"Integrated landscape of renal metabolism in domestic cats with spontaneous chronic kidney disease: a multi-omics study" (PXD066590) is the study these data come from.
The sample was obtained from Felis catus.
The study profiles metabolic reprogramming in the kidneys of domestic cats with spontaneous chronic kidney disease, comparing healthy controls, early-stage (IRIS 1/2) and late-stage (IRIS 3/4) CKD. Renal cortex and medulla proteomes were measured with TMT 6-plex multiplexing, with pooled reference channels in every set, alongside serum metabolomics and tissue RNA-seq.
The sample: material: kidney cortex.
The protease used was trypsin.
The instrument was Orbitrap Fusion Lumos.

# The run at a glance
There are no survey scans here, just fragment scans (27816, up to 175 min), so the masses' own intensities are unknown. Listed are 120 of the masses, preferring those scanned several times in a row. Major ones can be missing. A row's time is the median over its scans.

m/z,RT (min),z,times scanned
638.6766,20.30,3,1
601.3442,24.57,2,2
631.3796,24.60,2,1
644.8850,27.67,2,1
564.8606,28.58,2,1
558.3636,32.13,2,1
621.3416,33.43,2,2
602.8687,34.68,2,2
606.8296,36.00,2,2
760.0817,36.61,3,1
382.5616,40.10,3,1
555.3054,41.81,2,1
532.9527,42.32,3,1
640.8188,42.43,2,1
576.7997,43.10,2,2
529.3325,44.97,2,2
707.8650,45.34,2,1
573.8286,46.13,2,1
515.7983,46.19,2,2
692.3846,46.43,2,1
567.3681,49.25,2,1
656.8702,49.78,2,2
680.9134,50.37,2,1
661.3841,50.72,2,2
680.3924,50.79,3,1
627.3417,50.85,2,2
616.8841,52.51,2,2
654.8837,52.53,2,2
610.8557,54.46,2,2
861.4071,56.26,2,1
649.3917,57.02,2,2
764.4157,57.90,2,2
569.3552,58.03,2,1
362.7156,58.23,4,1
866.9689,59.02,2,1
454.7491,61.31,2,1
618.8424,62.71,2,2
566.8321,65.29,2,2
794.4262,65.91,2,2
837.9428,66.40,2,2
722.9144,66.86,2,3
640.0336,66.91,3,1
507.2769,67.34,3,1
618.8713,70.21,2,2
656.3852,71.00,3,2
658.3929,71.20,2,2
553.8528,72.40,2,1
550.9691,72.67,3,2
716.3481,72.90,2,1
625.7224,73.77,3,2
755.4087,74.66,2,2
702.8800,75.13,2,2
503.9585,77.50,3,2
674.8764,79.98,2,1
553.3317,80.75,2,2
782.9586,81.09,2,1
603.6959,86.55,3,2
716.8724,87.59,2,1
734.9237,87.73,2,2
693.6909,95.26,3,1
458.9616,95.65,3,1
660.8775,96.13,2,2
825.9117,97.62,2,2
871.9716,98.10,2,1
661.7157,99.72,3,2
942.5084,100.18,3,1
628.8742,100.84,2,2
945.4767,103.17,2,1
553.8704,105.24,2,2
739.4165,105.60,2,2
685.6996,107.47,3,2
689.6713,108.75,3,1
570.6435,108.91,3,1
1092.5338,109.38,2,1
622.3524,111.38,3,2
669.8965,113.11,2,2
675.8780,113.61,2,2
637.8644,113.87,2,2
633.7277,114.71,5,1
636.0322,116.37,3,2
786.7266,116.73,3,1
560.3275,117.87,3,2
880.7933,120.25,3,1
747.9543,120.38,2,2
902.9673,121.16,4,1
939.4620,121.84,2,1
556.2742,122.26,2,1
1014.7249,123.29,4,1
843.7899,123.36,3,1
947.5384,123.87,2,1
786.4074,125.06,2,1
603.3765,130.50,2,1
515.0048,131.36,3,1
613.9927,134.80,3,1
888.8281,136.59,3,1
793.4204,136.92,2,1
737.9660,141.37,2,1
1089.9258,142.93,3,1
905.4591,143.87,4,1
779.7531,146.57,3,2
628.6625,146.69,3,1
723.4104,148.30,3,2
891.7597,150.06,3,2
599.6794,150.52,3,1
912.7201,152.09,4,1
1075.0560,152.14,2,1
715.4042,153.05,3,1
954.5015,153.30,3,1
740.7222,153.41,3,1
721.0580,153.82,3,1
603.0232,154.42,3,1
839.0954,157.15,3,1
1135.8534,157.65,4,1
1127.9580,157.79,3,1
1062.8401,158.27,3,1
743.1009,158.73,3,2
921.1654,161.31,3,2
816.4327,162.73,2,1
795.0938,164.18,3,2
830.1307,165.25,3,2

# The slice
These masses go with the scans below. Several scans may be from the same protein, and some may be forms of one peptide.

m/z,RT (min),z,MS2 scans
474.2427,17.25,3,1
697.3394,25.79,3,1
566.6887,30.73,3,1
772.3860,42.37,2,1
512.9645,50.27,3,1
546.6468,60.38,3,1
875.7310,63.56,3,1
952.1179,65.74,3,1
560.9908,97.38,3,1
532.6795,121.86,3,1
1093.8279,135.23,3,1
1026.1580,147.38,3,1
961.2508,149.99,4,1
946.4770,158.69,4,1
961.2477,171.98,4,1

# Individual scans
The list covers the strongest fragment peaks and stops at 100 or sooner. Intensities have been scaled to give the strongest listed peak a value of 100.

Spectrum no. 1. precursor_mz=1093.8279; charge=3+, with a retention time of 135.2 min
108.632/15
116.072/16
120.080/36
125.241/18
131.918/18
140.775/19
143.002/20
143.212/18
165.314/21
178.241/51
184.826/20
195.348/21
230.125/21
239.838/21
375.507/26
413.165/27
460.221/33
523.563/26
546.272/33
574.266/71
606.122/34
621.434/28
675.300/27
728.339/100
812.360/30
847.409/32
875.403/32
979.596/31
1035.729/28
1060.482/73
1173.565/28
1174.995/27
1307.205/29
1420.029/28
Labelled peaks: -
Peptide matches: no reliable match

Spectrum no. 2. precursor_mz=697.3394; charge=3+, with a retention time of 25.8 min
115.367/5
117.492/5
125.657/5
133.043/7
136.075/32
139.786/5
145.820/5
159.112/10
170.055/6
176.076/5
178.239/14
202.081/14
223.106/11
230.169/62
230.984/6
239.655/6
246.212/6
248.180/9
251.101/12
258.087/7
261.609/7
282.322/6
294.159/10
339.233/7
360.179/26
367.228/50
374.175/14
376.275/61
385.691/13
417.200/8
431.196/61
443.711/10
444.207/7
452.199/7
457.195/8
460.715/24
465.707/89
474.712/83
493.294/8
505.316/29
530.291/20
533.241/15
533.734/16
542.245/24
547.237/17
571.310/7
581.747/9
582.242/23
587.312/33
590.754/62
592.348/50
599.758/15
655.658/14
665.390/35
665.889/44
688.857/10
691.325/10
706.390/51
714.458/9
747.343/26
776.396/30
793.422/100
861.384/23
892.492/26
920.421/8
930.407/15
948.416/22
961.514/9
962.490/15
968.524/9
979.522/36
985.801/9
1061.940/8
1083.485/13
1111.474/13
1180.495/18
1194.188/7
Labelled peaks:
793.422 → y5
465.707 → b6-H2O++
474.712 → b6++
590.754 → b8-H2O++
230.169 → intact tag
376.275 → y1
431.196 → b5++
706.390 → y4
592.348 → y3
367.228 → b1
979.522 → y7
587.312 → b3
136.075 → immonium Y
776.396 → y5-NH3
505.316 → y2
747.343 → b4
892.492 → y6
861.384 → b5
948.416 → b6
530.291 → b2
1180.495 → b8-H2O
547.237 → b7-H2O++
930.407 → b6-H2O
962.490 → y7-NH3
599.758 → b8++
202.081 → internal-NS
374.175 → b4++
1083.485 → a7
1111.474 → b7
251.101 → internal-SY
223.106 → internal-SY-CO
294.159 → b3++
961.514 → y7-H2O
920.421 → a6
339.233 → a1
133.043 → immonium C(cam)
Peptide matches:
1) [+229.1629]-HYGC[+57.0215]NSYSVSNSEK[+229.1629] (99%)

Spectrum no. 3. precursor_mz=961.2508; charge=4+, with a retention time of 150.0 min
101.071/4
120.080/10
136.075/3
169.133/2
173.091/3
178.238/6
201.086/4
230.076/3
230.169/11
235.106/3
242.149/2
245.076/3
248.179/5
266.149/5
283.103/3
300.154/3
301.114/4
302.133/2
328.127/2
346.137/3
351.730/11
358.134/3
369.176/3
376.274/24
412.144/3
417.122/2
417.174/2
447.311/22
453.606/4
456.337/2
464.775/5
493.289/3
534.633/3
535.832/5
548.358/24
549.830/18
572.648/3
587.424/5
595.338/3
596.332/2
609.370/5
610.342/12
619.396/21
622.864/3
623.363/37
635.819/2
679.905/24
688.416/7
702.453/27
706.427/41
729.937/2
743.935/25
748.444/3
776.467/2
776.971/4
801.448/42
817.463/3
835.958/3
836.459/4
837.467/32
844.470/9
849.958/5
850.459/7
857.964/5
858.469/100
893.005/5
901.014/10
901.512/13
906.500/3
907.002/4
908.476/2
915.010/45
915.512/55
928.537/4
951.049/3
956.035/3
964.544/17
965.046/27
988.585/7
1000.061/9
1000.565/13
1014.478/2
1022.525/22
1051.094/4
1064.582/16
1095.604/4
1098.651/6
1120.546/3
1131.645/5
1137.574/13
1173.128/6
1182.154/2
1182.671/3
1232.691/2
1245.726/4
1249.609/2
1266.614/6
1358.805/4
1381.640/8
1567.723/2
Labelled peaks:
858.469 → b11++
915.512 → b12++ isotope
915.010 → b12++
801.448 → b10++
706.427 → y5
623.363 → b7++
837.467 → y6
702.453 → b2
965.046 → b13++ isotope
743.935 → b9++
679.905 → b8++
376.274 → y1
548.358 → y3
447.311 → y2
619.396 → y4
549.830 → b6++
964.544 → b13++
1064.582 → b15++
1137.574 → y9
1000.565 → b14++ isotope
351.730 → b2++
230.169 → intact tag
120.080 → immonium F
1000.061 → b14++
1381.640 → y11
688.416 → y5-H2O
850.459 → b11-NH3++ isotope
1266.614 → y10
1098.651 → b6
1173.128 → b17-NH3++
849.958 → b11-NH3++
464.775 → b4++
587.424 → b1
1245.726 → b7
1358.805 → b8
201.086 → internal-AE
907.002 → b12-NH3++ isotope
101.071 → immonium Q
301.114 → internal-N[+0.9840]GQ
956.035 → b13-NH3++
493.289 → b5++
358.134 → internal-QDN
906.500 → b12-NH3++
235.106 → internal-FS
245.076 → internal-DE
173.091 → internal-AT
230.076 → internal-DN
1120.546 → y9-NH3
300.154 → internal-EGL
242.149 → internal-LQ
417.122 → internal-DEN[+0.9840]G
302.133 → internal-SVD
Peptide matches:
1) [+229.1629]-K[+229.1629]DPEGLFLQDNIVAEFSVDEN[+0.9840]GQMSATAK[+229.1629] (90%)

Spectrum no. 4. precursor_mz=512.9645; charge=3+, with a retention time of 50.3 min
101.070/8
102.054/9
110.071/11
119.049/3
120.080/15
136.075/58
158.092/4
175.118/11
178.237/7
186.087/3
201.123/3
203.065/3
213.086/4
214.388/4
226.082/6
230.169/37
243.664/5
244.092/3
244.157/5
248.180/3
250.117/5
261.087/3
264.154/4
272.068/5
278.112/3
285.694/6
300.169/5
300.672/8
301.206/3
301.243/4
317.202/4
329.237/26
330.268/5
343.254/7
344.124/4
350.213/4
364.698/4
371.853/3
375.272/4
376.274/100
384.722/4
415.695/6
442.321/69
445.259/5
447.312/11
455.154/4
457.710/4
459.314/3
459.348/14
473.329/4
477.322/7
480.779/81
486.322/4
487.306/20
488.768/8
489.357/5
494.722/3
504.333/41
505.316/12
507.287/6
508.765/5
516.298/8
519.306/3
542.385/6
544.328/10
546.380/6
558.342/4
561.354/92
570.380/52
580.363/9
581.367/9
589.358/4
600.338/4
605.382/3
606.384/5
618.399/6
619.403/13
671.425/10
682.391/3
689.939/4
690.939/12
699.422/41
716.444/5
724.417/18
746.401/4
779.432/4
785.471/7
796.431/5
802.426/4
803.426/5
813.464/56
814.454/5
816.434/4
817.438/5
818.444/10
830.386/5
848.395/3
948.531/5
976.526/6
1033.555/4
Labelled peaks:
376.274 → y1
561.354 → y3
442.321 → b2
136.075 → immonium Y
813.464 → b5
570.380 → b3
504.333 → y2
699.422 → b4
230.169 → intact tag
329.237 → b1
487.306 → y2-NH3
724.417 → y4
671.425 → a4
544.328 → y3-NH3
102.054 → immonium E
101.070 → immonium Q
785.471 → a5
976.526 → b6
226.082 → internal-EN-H2O
507.287 → precursor-NH3+++
542.385 → a3
796.431 → b5-NH3
244.157 → y2-NH3++
948.531 → a6
250.117 → internal-NY-CO
486.322 → y2-H2O
1033.555 → b7
301.243 → a1
158.092 → internal-GQ-CO
682.391 → b4-NH3
244.092 → internal-EN
186.087 → internal-GQ
278.112 → internal-NY
Peptide matches:
1) [+229.1629]-VLQENYGQK[+229.1629] (99%)

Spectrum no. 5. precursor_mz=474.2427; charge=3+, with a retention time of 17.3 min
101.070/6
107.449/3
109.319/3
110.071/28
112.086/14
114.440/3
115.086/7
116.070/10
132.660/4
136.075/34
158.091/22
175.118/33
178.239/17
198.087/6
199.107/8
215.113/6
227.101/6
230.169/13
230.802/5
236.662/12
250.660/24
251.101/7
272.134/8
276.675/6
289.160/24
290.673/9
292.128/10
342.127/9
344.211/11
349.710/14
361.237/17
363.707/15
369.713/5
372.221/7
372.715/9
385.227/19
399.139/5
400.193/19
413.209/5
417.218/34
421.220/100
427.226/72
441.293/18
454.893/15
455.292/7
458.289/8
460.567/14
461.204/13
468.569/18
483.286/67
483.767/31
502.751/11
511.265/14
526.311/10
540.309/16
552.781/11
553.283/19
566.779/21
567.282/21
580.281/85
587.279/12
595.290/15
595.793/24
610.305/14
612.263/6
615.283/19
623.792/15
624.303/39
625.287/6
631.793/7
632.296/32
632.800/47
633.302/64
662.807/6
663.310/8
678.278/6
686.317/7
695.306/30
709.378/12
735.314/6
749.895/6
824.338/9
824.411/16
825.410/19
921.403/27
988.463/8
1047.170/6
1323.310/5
Labelled peaks:
421.220 → b5++
580.281 → y5
483.286 → b2-NH3
136.075 → immonium Y
417.218 → y4
175.118 → y1
695.306 → y6
921.403 → y8
289.160 → y3
250.660 → b2++
158.091 → y1-NH3
567.282 → b7++ isotope
566.779 → b7++
615.283 → b9-NH3++
400.193 → y4-NH3
468.569 → precursor-NH3+++
824.411 → b5-NH3
595.290 → b8++
363.707 → b4++
112.086 → immonium R-NH3
461.204 → y8++
230.169 → intact tag
709.378 → b4-NH3
344.211 → b1
502.751 → b6++
292.128 → internal-YQ
342.127 → internal-PED
290.673 → b3-NH3++
199.107 → internal-PE-CO
272.134 → y3-NH3
101.070 → immonium Q
215.113 → y2-NH3
227.101 → internal-PE
678.278 → y6-NH3
Peptide matches:
1) [+229.1629]-NRPEDYQGGR (99%)

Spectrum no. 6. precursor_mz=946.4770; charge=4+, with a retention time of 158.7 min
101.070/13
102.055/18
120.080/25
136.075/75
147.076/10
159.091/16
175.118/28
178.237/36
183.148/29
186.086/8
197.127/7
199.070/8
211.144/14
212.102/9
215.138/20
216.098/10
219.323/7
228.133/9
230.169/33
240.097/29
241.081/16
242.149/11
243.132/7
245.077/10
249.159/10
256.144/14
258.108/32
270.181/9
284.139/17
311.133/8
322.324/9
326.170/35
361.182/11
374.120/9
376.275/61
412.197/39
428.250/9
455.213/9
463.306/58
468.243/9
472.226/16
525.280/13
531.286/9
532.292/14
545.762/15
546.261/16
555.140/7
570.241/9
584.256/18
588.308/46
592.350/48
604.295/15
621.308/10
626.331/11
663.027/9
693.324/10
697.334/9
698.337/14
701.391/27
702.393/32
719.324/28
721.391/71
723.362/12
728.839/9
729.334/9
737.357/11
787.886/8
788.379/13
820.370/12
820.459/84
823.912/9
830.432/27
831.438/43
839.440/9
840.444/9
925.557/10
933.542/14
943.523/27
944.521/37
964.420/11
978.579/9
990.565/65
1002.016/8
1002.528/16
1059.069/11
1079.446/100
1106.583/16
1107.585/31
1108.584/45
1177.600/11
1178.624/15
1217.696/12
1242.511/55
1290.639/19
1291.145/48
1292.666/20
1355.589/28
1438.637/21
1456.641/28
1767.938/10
Labelled peaks:
1079.446 → b8
820.459 → y5
136.075 → immonium Y
721.391 → y4
990.565 → y7
376.275 → y1
463.306 → y2
1242.511 → b9
592.350 → y3
412.197 → internal-PWQ
230.169 → intact tag
1456.641 → b11
1355.589 → b10
719.324 → b4
1438.637 → b11-H2O
102.055 → immonium E
1106.583 → y19-H2O++
159.091 → immonium W
604.295 → b3
933.542 → y6
525.280 → internal-PWQL
101.070 → immonium Q
1217.696 → y10
820.370 → b5
964.420 → b7
428.250 → internal-LSQV
270.181 → internal-GIV
228.133 → internal-GGI
Peptide matches:
1) [+229.1629]-MNEDTGSDYITPWQLSQVVDGGGIGIVEESK[+229.1629] (99%)

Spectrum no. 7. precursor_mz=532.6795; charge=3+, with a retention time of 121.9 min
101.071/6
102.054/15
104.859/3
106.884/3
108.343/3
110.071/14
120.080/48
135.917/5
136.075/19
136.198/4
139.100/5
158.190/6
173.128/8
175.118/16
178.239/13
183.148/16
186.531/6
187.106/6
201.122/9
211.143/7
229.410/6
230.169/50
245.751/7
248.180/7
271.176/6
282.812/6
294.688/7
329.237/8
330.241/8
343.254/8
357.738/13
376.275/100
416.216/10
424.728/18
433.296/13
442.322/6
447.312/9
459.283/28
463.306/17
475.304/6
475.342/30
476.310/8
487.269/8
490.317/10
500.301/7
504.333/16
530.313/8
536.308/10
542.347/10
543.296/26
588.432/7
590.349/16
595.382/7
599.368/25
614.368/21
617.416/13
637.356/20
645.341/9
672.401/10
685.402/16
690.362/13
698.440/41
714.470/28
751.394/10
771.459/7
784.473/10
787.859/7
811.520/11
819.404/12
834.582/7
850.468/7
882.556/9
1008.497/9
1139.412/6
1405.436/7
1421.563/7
Labelled peaks:
376.275 → y1
230.169 → intact tag
698.440 → b5
714.470 → y4
599.368 → b4
504.333 → y2
357.738 → y4++
617.416 → y3
811.520 → b6
882.556 → b7
500.301 → b3
101.071 → immonium Q
Peptide matches:
1) [+229.1629]-NVGVVLAPLQK[+229.1629] (98%)

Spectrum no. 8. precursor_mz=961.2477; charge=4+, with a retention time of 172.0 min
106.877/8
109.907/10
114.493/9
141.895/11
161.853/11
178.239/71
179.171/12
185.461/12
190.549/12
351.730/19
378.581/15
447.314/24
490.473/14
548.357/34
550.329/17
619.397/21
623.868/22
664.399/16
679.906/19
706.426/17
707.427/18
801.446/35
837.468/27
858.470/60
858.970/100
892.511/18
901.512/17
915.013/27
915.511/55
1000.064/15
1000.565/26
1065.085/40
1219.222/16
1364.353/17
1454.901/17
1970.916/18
The same precursor as scan 3, but 22 min later. The peaks in common include that scan's b11++, b12++, b14++, y2, y3, y4, y5 and y6.
Labelled peaks:
858.970 → b11++ isotope
858.470 → b11++
915.511 → b12++ isotope
801.446 → b10++
548.357 → y3
915.013 → b12++
837.468 → y6
1000.565 → b14++ isotope
447.314 → y2
619.397 → y4
679.906 → b8++
351.730 → b2++
706.426 → y5
1000.064 → b14++
Peptide matches:
1) [+229.1629]-K[+229.1629]DPEGLFLQDNIVAEFSVDEN[+0.9840]GQMSATAK[+229.1629] (65%)
2) [+229.1629]-K[+229.1629]DPEGLFLQDN[+0.9840]IVAEFSVDENGQMSATAK[+229.1629] (10%)
The peaks do not settle the modification site.

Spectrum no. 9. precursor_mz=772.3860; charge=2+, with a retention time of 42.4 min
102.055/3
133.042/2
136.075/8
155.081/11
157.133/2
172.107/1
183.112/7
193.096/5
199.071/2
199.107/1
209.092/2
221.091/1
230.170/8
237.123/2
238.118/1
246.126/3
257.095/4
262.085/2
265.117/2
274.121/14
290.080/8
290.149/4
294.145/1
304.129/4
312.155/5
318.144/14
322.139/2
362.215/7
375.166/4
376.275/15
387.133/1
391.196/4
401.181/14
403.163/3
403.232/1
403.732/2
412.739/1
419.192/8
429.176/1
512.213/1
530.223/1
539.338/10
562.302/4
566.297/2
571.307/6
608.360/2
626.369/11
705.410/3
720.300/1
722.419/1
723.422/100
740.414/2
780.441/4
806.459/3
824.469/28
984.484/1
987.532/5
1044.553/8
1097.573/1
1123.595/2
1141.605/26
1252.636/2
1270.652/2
Labelled peaks:
723.422 → y4
824.469 → y5
1141.605 → y8
376.275 → y1
318.144 → internal-PGY
274.121 → b2
155.081 → internal-PG
626.369 → y3
539.338 → y2
290.080 → internal-C[+57.0215]E
1044.553 → y7
136.075 → immonium Y
419.192 → internal-PGYT
230.170 → intact tag
571.307 → y8++
193.096 → internal-GY-CO
987.532 → y6
562.302 → y8-H2O++
304.129 → internal-GYT-H2O
375.166 → a3
246.126 → a2
403.163 → b3
102.055 → immonium E
705.410 → y4-H2O
806.459 → y5-H2O
1252.636 → y9-H2O
265.117 → internal-YT
1123.595 → y8-H2O
133.042 → immonium C(cam)
322.139 → internal-GYT
1270.652 → y9
237.123 → internal-YT-CO
262.085 → internal-C[+57.0215]E-CO
608.360 → y3-H2O
403.732 → y5-H2O++
199.107 → internal-TP
387.133 → internal-C[+57.0215]EP
412.739 → y5++
720.300 → b6
221.091 → internal-GY
Peptide matches:
1) IC[+57.0215]EPGYTPSYK[+229.1629] (99%)

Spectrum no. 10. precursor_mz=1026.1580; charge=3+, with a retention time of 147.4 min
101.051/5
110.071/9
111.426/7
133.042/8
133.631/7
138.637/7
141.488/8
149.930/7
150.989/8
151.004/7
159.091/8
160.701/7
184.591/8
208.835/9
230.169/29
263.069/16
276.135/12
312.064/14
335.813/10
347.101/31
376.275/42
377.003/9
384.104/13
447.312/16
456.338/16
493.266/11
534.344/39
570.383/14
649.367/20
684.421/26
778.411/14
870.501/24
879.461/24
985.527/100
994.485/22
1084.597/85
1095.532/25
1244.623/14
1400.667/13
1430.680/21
Labelled peaks:
985.527 → b6
1084.597 → b7
376.275 → y1
534.344 → y3
347.101 → internal-C[+57.0215]AD
230.169 → intact tag
684.421 → b4
1095.532 → y8
879.461 → y6
870.501 → b5
994.485 → y7
1430.680 → b10
649.367 → y4
263.069 → internal-DM[+15.9949]
447.312 → y2
456.338 → b2
1244.623 → b8
570.383 → b3
778.411 → y5
1400.667 → y11
159.091 → immonium W
133.042 → immonium C(cam)
Peptide matches:
1) [+229.1629]-LLNNWDVC[+57.0215]ADM[+15.9949]VGTFTDTEDSAK[+229.1629] (99%)

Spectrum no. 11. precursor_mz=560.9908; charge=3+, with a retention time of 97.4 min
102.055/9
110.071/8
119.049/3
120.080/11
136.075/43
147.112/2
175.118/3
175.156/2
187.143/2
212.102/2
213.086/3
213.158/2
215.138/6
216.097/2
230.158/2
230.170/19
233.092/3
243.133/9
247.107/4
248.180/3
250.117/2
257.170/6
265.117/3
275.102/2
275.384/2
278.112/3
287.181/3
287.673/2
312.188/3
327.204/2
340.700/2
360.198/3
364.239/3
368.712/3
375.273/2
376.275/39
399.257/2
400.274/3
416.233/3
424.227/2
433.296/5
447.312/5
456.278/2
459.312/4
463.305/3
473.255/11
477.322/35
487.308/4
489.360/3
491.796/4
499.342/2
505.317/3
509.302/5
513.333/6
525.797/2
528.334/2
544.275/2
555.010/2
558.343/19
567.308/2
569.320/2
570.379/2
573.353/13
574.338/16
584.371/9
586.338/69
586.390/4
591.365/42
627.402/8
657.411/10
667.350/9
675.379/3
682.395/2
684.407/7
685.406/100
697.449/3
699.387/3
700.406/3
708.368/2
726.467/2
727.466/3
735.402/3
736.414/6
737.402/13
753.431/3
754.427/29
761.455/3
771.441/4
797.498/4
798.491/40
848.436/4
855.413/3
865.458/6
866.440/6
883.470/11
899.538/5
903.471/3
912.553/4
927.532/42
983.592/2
Labelled peaks:
685.406 → b5
586.338 → b4
136.075 → immonium Y
927.532 → b7
591.365 → y3
798.491 → b6
376.275 → y1
477.322 → y2
754.427 → y4
230.170 → intact tag
558.343 → a4
574.338 → y3-NH3
573.353 → y3-H2O
737.402 → y4-NH3
473.255 → b3
883.470 → y5
657.411 → a5
243.133 → internal-LE
102.055 → immonium E
736.414 → y4-H2O
215.138 → internal-LE-CO
866.440 → y5-NH3
865.458 → y5-H2O
899.538 → a7
459.312 → y2-H2O
278.112 → internal-YN
416.233 → b2
368.712 → y4-H2O++
287.181 → y3-H2O++
230.158 → y2-H2O++
216.097 → internal-NT
287.673 → y3-NH3++
250.117 → internal-YN-CO
213.158 → internal-LV
Peptide matches:
1) [+229.1629]-GEGLVLEYNTK[+229.1629] (99%)

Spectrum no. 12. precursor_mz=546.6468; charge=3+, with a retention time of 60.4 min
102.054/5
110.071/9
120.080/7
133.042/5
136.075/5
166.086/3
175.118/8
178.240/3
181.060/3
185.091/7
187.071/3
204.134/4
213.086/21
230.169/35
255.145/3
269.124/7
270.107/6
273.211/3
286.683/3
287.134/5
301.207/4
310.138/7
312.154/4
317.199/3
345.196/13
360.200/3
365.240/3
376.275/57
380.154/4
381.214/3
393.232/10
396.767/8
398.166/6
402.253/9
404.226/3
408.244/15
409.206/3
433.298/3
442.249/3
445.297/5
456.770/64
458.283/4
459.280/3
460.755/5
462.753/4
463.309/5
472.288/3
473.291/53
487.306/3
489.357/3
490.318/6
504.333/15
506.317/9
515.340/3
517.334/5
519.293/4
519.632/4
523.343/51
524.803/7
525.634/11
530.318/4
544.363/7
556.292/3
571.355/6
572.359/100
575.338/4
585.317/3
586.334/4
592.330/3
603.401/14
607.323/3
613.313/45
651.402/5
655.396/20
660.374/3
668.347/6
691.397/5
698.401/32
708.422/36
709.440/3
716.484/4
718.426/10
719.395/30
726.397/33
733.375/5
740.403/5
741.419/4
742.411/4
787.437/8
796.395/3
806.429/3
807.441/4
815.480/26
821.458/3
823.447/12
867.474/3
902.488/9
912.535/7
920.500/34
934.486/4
Labelled peaks:
456.770 → y6++
376.275 → y1
613.313 → b4
230.169 → intact tag
920.500 → b7
726.397 → b5
698.401 → a5
815.480 → y5
408.244 → y5++
504.333 → y2
603.401 → y3
345.196 → b1
823.447 → b6
718.426 → y4
902.488 → b7-H2O
269.124 → internal-PNG
912.535 → y6
310.138 → internal-PPD
312.154 → internal-PDV
585.317 → a4
442.249 → b2
556.292 → b3
409.206 → internal-PPDV
806.429 → b6-NH3
487.306 → y2-NH3
317.199 → a1
Peptide matches:
1) [+229.1629]-DPNGLPPDVQK[+229.1629] (99%)
Probably mixed in: [+229.1629]-ATAVM[+15.9949]PDGQFK[+229.1629] [z=3] - b2 402.253, b3 473.291, y2 523.343, b4 572.359, y3 651.402, y4 708.422, b5 719.395

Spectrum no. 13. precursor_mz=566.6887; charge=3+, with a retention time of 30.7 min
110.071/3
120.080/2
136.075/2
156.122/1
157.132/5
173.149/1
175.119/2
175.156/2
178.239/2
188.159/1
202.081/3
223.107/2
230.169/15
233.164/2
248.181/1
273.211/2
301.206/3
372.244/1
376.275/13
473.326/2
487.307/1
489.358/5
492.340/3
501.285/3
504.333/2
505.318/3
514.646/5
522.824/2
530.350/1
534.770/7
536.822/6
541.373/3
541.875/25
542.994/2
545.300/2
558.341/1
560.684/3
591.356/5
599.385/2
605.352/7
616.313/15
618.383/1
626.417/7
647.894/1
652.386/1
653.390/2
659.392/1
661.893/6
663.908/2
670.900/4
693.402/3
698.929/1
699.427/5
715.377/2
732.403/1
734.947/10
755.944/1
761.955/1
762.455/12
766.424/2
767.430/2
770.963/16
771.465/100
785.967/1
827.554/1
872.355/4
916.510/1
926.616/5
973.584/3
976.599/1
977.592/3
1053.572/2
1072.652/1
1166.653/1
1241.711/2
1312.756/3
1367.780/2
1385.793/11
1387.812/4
Labelled peaks:
541.875 → y5++
230.169 → intact tag
616.313 → b4
376.275 → y1
626.417 → y3
605.352 → b7++
536.822 → b6++
661.893 → b8++
489.358 → y2
699.427 → y8++
560.684 → precursor-H2O+++
110.071 → immonium H
492.340 → y4++
301.206 → b1
501.285 → b3
663.908 → y7++
599.385 → y6++
715.377 → b5
273.211 → a1
372.244 → b2
Peptide matches:
1) [+229.1629]-AAEDVK[+229.1629]HLK[+229.1629] (99%)

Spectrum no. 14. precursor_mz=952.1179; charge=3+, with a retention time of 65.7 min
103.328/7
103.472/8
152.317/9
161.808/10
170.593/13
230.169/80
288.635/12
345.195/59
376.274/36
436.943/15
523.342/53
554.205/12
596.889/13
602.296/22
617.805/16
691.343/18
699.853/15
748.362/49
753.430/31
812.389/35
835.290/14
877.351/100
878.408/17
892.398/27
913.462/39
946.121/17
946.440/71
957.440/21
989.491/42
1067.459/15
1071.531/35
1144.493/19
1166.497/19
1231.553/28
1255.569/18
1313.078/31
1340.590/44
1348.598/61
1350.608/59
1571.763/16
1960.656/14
Labelled peaks:
877.351 → b5
230.169 → intact tag
946.440 → precursor-NH3+++
345.195 → b1
523.342 → y2
748.362 → b8++
989.491 → y12++
913.462 → y5
376.274 → y1
1071.531 → y7
812.389 → b9++
753.430 → y4
1231.553 → y8
892.398 → b10++
602.296 → b3
1166.497 → b15++
691.343 → b7++
1255.569 → y16++
946.121 → precursor-H2O+++
617.805 → b6++
Peptide matches:
1) [+229.1629]-DQEC[+57.0215]DK[+229.1629]FNQC[+57.0215]GTC[+57.0215]TEFK[+229.1629] (99%)

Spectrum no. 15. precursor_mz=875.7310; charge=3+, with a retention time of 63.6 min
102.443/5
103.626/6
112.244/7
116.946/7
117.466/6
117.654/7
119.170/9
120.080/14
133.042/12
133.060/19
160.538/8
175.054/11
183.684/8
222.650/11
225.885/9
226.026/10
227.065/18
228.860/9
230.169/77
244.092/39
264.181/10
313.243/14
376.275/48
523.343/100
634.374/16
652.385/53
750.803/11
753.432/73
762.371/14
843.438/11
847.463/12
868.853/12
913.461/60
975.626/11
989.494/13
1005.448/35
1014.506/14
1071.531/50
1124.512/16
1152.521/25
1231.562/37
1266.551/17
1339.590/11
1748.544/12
Compared with scan 14, this peptide measures about 229.16 Da lighter. The peaks in common include scan 14's y1, y2, y4, y5, y7, y8 and y12++.
Labelled peaks:
523.343 → y2
230.169 → intact tag
753.432 → y4
913.461 → y5
652.385 → y3
1071.531 → y7
376.275 → y1
244.092 → b2
1231.562 → y8
1005.448 → b6
1152.521 → b7
227.065 → b2-NH3
1266.551 → b8
634.374 → y3-H2O
1014.506 → y6
120.080 → immonium F
989.494 → y12++
133.042 → immonium C(cam)
Peptide matches:
1) DQEC[+57.0215]DK[+229.1629]FNQC[+57.0215]GTC[+57.0215]TEFK[+229.1629] (99%)

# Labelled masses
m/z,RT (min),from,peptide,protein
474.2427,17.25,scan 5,[+229.1629]-NRPEDYQGGR,PDIA6
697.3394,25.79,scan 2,[+229.1629]-HYGC[+57.0215]NSYSVSNSEK[+229.1629],CTSB
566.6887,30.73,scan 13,[+229.1629]-AAEDVK[+229.1629]HLK[+229.1629],REEP5
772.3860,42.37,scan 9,IC[+57.0215]EPGYTPSYK[+229.1629],CTSB
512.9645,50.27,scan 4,[+229.1629]-VLQENYGQK[+229.1629],FDPS
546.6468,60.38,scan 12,[+229.1629]-DPNGLPPDVQK[+229.1629],RBP4
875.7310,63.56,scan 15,DQEC[+57.0215]DK[+229.1629]FNQC[+57.0215]GTC[+57.0215]TEFK[+229.1629],CTSZ
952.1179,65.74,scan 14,[+229.1629]-DQEC[+57.0215]DK[+229.1629]FNQC[+57.0215]GTC[+57.0215]TEFK[+229.1629],CTSZ
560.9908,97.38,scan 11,[+229.1629]-GEGLVLEYNTK[+229.1629],SLC3A1
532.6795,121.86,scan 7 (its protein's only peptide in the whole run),[+229.1629]-NVGVVLAPLQK[+229.1629],NMNAT1 (rests on one peptide)
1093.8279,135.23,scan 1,unknown,-
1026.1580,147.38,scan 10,[+229.1629]-LLNNWDVC[+57.0215]ADM[+15.9949]VGTFTDTEDSAK[+229.1629],RBP4
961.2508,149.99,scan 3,[+229.1629]-K[+229.1629]DPEGLFLQDNIVAEFSVDEN[+0.9840]GQMSATAK[+229.1629],RBP4
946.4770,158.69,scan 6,[+229.1629]-MNEDTGSDYITPWQLSQVVDGGGIGIVEESK[+229.1629],PTGR2
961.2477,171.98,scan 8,[+229.1629]-K[+229.1629]DPEGLFLQDNIVAEFSVDEN[+0.9840]GQMSATAK[+229.1629] (uncertain),"RBP4, if the peptide is right"

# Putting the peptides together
- Scans 2 and 9: 2 peptides of Cathepsin B (CTSB, A0ABI7WT34). These scans cover residues 210-220 and 224-237 of its 339 residues.
- Scans 3, 10 and 12: 3 peptides of Retinol binding protein 4 (RBP4, M5AXY1). These scans cover residues 48-76, 81-103 and 158-168 of its 201 residues. Scan 8 may belong here too.